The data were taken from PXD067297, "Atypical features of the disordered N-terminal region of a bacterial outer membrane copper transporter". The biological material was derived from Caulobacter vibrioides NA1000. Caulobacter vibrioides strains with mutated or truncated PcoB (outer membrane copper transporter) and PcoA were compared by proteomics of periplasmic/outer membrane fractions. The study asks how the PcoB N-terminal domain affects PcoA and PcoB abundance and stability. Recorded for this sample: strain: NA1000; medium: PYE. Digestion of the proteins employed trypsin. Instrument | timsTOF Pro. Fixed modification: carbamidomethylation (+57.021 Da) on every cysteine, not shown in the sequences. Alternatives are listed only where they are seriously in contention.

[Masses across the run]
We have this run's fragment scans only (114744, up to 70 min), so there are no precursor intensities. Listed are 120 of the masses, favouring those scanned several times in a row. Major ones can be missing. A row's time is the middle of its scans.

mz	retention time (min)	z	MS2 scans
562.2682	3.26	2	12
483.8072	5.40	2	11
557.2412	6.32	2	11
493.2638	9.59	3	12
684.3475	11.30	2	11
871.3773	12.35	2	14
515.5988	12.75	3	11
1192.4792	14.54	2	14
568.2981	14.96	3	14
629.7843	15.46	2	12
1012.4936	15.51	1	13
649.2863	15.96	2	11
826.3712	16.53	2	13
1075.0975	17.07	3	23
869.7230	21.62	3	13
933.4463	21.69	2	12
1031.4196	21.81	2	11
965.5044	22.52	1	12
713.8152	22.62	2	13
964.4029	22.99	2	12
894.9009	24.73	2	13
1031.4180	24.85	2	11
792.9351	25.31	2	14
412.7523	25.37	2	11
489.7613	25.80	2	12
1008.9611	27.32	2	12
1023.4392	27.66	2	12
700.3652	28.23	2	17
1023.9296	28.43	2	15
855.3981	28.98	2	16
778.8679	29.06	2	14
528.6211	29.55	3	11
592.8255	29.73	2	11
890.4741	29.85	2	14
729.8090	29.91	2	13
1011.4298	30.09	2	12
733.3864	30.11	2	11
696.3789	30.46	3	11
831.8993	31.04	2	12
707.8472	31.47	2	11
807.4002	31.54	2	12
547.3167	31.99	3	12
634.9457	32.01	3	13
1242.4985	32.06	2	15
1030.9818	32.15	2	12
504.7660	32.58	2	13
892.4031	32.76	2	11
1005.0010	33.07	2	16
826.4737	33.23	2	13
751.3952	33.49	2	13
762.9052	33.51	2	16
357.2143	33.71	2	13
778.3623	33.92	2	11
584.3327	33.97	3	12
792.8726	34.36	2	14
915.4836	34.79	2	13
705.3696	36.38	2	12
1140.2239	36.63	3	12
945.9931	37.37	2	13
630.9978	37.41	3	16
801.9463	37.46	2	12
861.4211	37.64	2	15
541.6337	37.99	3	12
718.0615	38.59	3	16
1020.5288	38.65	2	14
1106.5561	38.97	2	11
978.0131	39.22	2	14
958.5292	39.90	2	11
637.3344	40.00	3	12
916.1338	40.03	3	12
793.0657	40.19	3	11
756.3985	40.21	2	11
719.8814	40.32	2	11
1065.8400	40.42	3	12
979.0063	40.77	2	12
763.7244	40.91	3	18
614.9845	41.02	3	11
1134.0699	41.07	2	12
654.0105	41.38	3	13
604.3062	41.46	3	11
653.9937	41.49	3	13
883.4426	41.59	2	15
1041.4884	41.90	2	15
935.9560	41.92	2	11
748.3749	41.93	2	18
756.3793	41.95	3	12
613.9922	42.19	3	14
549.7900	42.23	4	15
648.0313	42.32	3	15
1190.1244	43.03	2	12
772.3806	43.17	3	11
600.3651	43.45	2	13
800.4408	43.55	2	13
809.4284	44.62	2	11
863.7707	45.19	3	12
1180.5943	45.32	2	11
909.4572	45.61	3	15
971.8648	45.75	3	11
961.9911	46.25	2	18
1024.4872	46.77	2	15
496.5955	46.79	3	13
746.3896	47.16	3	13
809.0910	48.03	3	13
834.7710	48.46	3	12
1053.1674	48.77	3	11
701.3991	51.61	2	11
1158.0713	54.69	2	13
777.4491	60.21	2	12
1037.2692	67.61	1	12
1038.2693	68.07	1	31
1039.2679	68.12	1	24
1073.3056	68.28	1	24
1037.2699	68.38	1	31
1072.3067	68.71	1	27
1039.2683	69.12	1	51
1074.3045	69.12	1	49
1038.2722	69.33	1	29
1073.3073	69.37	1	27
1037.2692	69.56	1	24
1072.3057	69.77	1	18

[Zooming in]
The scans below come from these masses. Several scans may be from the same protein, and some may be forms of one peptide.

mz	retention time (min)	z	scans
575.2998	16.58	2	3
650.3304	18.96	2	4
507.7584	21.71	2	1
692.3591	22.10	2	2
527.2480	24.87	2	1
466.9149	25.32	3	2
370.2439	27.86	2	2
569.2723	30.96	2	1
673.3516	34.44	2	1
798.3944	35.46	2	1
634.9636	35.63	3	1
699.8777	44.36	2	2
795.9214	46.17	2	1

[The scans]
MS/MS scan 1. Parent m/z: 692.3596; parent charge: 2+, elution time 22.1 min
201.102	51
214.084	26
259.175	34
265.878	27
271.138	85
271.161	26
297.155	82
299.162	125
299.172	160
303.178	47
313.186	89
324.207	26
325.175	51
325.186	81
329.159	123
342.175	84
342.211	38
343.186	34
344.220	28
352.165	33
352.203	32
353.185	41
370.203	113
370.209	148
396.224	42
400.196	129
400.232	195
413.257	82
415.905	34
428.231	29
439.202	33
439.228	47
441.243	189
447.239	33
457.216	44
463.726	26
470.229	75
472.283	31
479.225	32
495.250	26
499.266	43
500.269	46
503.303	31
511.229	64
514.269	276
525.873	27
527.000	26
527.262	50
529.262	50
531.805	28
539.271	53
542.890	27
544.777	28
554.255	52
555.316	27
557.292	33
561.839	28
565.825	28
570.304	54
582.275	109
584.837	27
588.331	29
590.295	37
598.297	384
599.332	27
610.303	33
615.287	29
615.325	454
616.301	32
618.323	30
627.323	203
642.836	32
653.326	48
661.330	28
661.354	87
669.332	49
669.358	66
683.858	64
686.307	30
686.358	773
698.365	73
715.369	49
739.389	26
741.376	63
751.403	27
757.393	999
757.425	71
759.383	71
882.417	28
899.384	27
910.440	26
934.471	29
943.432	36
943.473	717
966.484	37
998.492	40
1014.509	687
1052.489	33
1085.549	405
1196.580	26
Labelled peaks:
271.138,internal AQA
299.172,b3
303.178,y2
329.159,internal AAW
342.175,internal AQAA
342.211,a4
352.203,b4-H2O
353.185,b4-NH3
370.203,y7-H2O²⁺
370.209,b4
400.196,internal AAWA
400.232,y3
441.243,b5
457.216,internal QAAW
463.726,y8-NH3²⁺
514.269,y4
598.297,y5-NH3
599.332,a6
610.303,b6-NH3
615.325,y5
627.323,b6
642.836,y12²⁺
669.332,y6-NH3
683.858,precursor-NH3²⁺
686.358,y6
698.365,b7
739.389,y7-H2O
751.403,b8-H2O
757.393,y7
943.473,y8
966.484,b10-H2O
1014.509,y9
1085.549,y10
1196.580,y11-NH3
Candidate: VAQAAWAATNPQR, probability 99%

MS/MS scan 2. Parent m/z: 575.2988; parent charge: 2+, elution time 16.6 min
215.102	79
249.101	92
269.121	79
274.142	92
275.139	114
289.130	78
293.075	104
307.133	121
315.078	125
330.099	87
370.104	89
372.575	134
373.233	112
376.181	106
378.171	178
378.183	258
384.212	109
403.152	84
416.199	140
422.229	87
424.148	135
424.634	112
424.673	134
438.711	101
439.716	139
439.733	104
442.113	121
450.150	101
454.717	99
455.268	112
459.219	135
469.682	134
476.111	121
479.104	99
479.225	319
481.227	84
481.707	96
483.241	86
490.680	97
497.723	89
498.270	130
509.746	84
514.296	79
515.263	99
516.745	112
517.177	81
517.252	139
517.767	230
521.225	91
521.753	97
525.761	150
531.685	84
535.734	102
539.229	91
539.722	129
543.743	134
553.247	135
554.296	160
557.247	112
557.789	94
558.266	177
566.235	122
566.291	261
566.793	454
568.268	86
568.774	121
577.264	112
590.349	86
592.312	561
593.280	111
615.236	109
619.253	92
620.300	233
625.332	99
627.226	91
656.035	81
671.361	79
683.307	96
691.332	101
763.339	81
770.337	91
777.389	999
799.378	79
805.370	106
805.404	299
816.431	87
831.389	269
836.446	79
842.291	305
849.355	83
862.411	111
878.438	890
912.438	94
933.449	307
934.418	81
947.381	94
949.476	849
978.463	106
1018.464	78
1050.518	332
Labelled peaks:
289.130,y2-H2O
378.183,y3
439.716,y8²⁺
479.225,y4
517.252,y10-NH3²⁺
525.761,y10²⁺
566.291,precursor-H2O²⁺
566.793,precursor-NH3²⁺
592.312,y5
671.361,b7
777.389,y7
878.438,y8
949.476,y9
1050.518,y10
Candidate: VTATGQLTACK, probability 99%

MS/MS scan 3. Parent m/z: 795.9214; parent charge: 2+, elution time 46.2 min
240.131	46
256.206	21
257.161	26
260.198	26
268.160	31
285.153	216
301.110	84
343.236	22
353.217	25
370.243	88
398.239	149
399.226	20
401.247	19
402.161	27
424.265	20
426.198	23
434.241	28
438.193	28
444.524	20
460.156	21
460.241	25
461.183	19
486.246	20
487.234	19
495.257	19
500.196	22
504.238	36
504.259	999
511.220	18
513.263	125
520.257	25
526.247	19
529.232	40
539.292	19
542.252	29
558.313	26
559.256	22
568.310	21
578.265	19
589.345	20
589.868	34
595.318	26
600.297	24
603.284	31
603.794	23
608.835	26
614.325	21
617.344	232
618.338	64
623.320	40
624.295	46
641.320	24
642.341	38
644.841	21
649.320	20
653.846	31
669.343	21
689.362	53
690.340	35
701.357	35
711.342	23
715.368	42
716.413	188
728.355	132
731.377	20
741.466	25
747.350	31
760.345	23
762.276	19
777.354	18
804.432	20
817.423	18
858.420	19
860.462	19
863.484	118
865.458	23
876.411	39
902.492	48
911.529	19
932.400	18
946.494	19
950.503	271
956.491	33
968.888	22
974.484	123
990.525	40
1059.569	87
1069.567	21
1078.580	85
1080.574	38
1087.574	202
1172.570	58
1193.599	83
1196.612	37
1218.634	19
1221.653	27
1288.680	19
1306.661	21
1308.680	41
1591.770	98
Labelled peaks:
257.161,a4
285.153,b4
370.243,a5
398.239,b5
399.226,internal AVLD
486.246,y4-H2O
487.234,y4-NH3
495.257,b6-H2O
504.259,y4
513.263,b6
617.344,y5
623.320,b7-H2O
624.295,b7-NH3
641.320,b7
644.841,y11-H2O²⁺
653.846,y11²⁺
711.342,b8-NH3
716.413,y6
728.355,b8
863.484,y7
946.494,a10
950.503,y8
956.491,b10-H2O
974.484,b10
1069.567,b11-H2O
1078.580,y9
1087.574,b11
1193.599,y10
1288.680,y11-H2O
1306.661,y11
Candidate: GGAVLDQSFVIPTMR, probability 99%

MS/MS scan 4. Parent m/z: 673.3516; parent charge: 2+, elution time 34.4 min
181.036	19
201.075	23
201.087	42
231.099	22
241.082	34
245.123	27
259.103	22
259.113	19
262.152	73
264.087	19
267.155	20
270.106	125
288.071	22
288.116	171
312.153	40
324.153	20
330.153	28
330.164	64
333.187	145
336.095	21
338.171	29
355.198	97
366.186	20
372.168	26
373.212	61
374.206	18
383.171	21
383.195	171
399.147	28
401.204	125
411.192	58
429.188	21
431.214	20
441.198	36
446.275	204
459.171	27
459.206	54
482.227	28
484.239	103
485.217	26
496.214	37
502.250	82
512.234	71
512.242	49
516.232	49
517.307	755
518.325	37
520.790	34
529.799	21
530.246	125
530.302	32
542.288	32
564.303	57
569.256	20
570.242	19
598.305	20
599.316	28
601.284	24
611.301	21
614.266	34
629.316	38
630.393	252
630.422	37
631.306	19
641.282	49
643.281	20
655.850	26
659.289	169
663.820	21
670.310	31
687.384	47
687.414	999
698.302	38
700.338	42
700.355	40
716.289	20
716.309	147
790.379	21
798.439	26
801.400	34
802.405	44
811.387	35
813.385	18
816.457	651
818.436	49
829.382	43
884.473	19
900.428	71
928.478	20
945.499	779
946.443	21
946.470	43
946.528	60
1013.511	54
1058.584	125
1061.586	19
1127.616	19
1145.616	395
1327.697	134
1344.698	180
Labelled peaks:
201.087,b2
245.123,y2-NH3
262.152,y2
270.106,b3-H2O
288.116,b3
312.153,internal ESL-H2O
330.164,internal ESL
333.187,y3
383.195,b4-H2O
401.204,b4
446.275,y4
459.206,internal ESLE
502.250,a5
512.234,b5-H2O
517.307,y5
520.790,y10-H2O²⁺
529.799,y10²⁺
530.246,b5
564.303,y11-H2O²⁺
629.316,y12-NH3²⁺
630.393,y6
641.282,b6-H2O
659.289,b6
687.414,y7
698.302,b7-H2O
716.309,b7
798.439,y8-H2O
801.400,a8
811.387,b8-H2O
816.457,y8
829.382,b8
900.428,b9
928.478,y9-NH3
945.499,y9
1013.511,b10
1058.584,y10
1127.616,y11-H2O
1145.616,y11
Candidate: AESLEEGIALASR, probability 99%

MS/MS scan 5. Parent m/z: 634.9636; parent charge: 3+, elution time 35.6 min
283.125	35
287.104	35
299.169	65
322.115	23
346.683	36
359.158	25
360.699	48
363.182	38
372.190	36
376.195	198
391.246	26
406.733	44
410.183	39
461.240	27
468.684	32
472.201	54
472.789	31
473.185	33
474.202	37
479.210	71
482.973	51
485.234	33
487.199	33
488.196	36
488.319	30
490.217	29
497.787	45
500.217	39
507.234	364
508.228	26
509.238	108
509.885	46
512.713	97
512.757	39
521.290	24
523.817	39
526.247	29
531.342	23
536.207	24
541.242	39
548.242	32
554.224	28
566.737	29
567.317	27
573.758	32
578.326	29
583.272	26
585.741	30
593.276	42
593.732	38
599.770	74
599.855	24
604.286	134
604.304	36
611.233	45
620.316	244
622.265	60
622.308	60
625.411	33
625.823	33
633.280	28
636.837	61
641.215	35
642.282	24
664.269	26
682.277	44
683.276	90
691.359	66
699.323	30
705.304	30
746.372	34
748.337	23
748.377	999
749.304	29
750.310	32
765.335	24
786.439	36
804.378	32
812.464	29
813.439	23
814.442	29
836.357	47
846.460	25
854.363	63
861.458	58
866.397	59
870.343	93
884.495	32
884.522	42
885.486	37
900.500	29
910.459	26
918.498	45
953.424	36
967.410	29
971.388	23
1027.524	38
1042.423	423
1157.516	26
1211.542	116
Labelled peaks:
299.169,internal GIGA
359.158,b4
376.195,y3
490.217,y4-NH3
507.234,y4
512.713,b11-H2O²⁺
611.233,b6
620.316,y5
633.280,b14-H2O²⁺
642.282,b14²⁺
664.269,b7-H2O
682.277,b7
691.359,y6
748.377,y7
836.357,b9-H2O
854.363,b9
861.458,y8
918.498,y9
967.410,b10-H2O
1042.423,b11
Candidate: ATGEDHATAMGIGALMNSR, probability 99%

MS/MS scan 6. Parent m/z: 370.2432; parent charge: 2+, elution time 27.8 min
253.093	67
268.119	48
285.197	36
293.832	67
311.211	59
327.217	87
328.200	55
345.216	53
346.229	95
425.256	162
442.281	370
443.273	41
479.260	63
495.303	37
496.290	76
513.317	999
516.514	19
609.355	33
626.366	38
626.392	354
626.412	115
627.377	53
Labelled peaks:
327.217,y3-H2O
328.200,y3-NH3
425.256,y4-NH3
442.281,y4
496.290,y5-NH3
513.317,y5
626.392,y6
Candidate: ILAPLGR, probability 95%

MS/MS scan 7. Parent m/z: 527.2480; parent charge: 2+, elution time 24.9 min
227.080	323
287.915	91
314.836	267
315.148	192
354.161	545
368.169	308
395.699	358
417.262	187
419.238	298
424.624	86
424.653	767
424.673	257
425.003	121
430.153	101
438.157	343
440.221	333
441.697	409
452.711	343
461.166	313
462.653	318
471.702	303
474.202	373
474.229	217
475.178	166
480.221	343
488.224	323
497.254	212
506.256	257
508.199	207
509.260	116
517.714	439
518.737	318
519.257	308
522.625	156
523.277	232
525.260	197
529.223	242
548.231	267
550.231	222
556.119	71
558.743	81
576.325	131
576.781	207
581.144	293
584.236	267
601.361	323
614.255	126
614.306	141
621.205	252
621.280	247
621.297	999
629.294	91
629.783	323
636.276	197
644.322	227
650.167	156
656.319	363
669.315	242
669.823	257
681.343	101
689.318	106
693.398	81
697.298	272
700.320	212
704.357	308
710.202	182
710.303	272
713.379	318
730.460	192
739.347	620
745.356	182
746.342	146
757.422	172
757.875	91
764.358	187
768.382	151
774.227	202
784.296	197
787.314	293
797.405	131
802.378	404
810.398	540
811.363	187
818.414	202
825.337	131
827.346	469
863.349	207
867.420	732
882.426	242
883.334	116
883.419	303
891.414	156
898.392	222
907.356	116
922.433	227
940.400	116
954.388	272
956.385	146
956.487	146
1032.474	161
Labelled peaks:
315.148,b3
475.178,b4
518.737,precursor-NH3²⁺
810.398,y7
867.420,y8
Candidate: WGACYVAAR, probability 90%

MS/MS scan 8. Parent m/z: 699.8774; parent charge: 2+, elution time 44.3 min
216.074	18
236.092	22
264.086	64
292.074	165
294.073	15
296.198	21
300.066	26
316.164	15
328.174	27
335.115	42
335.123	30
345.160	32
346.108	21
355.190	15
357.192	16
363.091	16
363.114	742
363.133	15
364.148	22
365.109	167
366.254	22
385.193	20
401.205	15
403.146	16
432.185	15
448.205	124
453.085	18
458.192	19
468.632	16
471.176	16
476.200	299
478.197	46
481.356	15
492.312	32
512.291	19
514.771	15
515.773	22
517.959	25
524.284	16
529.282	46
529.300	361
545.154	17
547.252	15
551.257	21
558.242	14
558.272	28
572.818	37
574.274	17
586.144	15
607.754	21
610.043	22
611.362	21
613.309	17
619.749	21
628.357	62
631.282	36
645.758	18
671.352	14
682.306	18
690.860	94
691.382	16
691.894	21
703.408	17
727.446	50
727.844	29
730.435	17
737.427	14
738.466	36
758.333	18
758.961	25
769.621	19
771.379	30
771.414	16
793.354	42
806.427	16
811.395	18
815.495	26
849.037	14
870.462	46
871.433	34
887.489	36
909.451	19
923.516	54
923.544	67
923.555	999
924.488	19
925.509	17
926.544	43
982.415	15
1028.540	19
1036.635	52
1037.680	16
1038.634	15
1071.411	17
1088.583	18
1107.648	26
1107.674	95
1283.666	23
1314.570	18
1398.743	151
Labelled peaks:
264.086,a2
292.074,b2
296.198,internal PVV
335.123,a3
363.114,b3
448.205,a4
458.192,b4-H2O
476.200,b4
529.300,y5
628.357,y6
690.860,precursor-H2O²⁺
727.446,y7
771.379,b7
870.462,b8
923.555,y9
1036.635,y10
1107.674,y11
1398.743,precursor
Candidate: CMALPVVVPVGEK, probability 99%

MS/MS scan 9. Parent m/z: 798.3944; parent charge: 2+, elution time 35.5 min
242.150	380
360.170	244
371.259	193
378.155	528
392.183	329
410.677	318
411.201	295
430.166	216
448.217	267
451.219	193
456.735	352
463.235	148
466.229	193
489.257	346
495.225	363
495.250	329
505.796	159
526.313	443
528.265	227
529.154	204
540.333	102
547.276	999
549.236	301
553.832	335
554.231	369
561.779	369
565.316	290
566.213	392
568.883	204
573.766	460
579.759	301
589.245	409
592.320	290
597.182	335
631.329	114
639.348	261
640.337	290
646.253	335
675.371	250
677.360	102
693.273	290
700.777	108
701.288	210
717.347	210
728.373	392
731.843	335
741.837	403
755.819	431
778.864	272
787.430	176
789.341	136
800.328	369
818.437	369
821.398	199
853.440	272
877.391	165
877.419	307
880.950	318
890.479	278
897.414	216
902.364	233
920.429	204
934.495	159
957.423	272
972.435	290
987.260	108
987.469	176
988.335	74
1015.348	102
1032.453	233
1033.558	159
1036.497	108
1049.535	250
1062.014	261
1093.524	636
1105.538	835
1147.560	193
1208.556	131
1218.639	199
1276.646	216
Labelled peaks:
547.276,y5
821.398,b7
934.495,b8
987.469,y9-NH3
1049.535,b9
1105.538,y10
1218.639,y11
Candidate: VDYITQTLDPESSK, probability 90%

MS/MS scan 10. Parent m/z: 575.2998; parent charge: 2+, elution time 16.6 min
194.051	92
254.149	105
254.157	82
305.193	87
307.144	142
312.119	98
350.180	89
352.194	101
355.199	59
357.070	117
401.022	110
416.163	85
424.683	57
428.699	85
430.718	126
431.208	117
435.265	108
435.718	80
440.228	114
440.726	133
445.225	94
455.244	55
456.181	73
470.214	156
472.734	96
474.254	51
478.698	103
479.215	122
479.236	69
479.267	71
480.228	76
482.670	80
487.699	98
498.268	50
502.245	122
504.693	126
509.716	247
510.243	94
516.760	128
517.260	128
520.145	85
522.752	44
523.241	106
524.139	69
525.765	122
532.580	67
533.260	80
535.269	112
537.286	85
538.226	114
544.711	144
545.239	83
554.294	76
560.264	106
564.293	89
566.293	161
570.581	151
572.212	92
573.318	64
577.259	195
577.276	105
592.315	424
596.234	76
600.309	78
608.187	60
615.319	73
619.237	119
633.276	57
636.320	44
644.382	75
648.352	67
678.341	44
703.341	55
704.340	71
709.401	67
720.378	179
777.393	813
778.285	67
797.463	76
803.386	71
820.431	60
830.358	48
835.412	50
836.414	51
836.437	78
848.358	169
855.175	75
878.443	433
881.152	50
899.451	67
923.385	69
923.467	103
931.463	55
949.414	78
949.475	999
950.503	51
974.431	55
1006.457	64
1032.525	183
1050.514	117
The same precursor as scan 2 and at about the same time. Shared peaks include scan 2's y4, y5, y7, y8, y9, y10 and y10²⁺.
Labelled peaks:
254.149,b3-H2O
307.144,y2
355.199,b4-H2O
430.718,y8-H2O²⁺
431.208,y8-NH3²⁺
479.236,y4
516.760,y10-H2O²⁺
517.260,y10-NH3²⁺
525.765,y10²⁺
566.293,precursor-H2O²⁺
592.315,y5
703.341,y6-NH3
720.378,y6
777.393,y7
878.443,y8
931.463,y9-H2O
949.475,y9
1032.525,y10-H2O
1050.514,y10
Candidate: VTATGQLTACK, probability 99%

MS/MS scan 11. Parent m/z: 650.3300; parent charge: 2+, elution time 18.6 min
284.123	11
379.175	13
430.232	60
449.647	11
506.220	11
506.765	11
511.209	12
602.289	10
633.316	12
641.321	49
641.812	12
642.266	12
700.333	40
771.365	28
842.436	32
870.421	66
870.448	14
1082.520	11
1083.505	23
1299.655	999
Labelled peaks:
430.232,y4
641.321,precursor-H2O²⁺
641.812,precursor-NH3²⁺
700.333,b6
771.365,b7
842.436,a8
870.421,b8
1082.520,b10
1299.655,precursor
Candidate: ERGELDAVPDAK, probability 90%

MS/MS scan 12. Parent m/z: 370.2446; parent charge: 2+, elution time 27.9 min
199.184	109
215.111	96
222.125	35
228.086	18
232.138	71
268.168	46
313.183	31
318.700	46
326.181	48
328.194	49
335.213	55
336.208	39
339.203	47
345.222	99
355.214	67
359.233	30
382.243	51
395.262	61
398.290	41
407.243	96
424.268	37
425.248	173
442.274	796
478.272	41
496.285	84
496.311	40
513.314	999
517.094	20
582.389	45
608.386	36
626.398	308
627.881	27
The same precursor as scan 6 and at about the same time. Recurring here: scan 6's y4, y5 and y6.
Labelled peaks:
215.111,y2-NH3
232.138,y2
328.194,y3-NH3
339.203,internal APLG
345.222,y3
395.262,b4
425.248,y4-NH3
442.274,y4
496.285,y5-NH3
513.314,y5
626.398,y6
Candidate: ILAPLGR, probability 99%

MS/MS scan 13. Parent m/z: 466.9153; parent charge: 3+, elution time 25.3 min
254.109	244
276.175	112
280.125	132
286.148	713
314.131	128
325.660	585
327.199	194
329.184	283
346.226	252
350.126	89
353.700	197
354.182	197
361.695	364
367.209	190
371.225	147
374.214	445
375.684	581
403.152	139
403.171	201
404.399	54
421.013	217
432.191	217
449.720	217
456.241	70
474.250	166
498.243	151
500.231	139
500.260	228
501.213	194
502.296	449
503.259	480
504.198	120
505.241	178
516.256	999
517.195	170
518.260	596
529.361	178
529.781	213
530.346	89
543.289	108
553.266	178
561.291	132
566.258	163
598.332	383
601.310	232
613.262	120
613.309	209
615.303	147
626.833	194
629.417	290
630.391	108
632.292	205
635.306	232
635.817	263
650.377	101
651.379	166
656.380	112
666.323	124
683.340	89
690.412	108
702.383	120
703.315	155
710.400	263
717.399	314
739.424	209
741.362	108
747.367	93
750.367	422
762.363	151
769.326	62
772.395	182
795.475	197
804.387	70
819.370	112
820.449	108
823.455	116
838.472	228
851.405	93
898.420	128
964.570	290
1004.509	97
Labelled peaks:
375.684,b6²⁺
403.171,b3
498.243,b4-H2O
502.296,y5
516.256,b4
613.309,b5
750.367,b6
Candidate: MRDIPHFIGGQK, probability 90%

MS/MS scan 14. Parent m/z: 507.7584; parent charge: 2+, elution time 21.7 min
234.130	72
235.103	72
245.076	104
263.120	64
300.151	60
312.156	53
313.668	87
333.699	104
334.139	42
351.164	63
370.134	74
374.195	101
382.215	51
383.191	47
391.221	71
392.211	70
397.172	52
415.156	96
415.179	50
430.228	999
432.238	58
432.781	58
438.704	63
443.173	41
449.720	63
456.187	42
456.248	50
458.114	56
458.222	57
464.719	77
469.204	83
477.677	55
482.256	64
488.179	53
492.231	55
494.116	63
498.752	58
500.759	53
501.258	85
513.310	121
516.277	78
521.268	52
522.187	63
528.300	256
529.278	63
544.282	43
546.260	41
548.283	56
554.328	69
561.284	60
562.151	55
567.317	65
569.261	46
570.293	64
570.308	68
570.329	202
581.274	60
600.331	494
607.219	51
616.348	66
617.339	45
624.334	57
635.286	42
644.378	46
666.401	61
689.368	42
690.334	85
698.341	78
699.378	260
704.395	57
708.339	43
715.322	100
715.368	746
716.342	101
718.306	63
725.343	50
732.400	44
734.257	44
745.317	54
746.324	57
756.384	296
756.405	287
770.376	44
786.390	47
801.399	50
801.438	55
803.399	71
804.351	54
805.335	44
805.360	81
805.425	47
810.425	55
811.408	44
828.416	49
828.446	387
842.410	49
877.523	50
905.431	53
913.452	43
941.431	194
Labelled peaks:
300.151,b3
312.156,internal VPD
383.191,internal DAVP
397.172,b4-H2O
415.179,b4
430.228,y4
498.752,precursor-H2O²⁺
600.331,y6
698.341,y7-NH3
715.368,y7
810.425,y8-H2O
811.408,y8-NH3
828.446,y8
Candidate: GELDAVPDAK, probability 90%

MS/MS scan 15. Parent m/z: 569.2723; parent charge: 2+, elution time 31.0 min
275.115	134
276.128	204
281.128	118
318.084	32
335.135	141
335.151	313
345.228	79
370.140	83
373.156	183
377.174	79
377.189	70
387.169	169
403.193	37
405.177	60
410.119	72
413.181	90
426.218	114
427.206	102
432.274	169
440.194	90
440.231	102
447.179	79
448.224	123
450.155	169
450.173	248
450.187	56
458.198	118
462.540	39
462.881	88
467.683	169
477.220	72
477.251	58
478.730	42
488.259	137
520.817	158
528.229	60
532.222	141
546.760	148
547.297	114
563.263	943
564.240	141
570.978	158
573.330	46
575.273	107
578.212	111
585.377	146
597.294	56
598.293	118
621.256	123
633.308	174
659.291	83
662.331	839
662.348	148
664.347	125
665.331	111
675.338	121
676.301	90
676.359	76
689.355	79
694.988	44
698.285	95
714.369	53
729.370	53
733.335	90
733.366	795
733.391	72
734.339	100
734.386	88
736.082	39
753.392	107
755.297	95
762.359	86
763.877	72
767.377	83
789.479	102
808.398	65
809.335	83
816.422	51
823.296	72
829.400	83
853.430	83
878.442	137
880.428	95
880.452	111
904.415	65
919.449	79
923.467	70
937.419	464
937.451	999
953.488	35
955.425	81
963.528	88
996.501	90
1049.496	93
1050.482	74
Labelled peaks:
335.151,y2
387.169,b4-H2O
405.177,b4
450.173,y3
458.198,b5-H2O
563.263,y4
575.273,b6
662.331,y5
733.366,y6
880.428,y7
919.449,y8-H2O
937.451,y8
Candidate: AEGFAVIDCR, probability 99%

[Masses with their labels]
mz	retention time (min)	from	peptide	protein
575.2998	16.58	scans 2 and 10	VTATGQLTACK	MecR1 antirepressor protein (A0A0H3CC25)
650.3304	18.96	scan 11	ERGELDAVPDAK	Cation/H+ exchanger transmembrane domain-containing protein (Q9A864)
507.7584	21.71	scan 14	GELDAVPDAK	Cation/H+ exchanger transmembrane domain-containing protein (Q9A864)
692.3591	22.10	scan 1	VAQAAWAATNPQR	iolA
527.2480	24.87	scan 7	WGACYVAAR	Cation/H+ exchanger transmembrane domain-containing protein (Q9A864)
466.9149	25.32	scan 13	MRDIPHFIGGQK	iolA
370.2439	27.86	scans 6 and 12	ILAPLGR	Cation/H+ exchanger transmembrane domain-containing protein (Q9A864)
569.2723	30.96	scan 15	AEGFAVIDCR	MecR1 antirepressor protein (A0A0H3CC25)
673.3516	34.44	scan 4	AESLEEGIALASR	iolA
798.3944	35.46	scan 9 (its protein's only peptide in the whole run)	VDYITQTLDPESSK	TonB-dependent receptor (A0A0H3CBJ0) (rests on one peptide)
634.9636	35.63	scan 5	ATGEDHATAMGIGALMNSR	Cation/H+ exchanger transmembrane domain-containing protein (Q9A864)
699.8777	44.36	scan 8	CMALPVVVPVGEK	iolA
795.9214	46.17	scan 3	GGAVLDQSFVIPTMR	iolA

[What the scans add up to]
- Scans 1, 3, 4, 8 and 13: 5 peptides of methylmalonate-semialdehyde dehydrogenase (CoA acylating) (iolA, A0A0H3C960). These scans cover residues 2-13, 53-65, 282-294, 395-407 and 486-500 of its 500 residues.
- Scans 2, 10 and 15: 2 peptides of MecR1 antirepressor protein (CCNA_03623, A0A0H3CC25). These scans cover residues 331-351 of its 401 residues.
- Scans 5, 6, 7, 11, 12 and 14: 5 peptides of Cation/H+ exchanger transmembrane domain-containing protein (CC_1500, Q9A864). These scans cover residues 281-287, 391-418 and 468-479 of its 481 residues.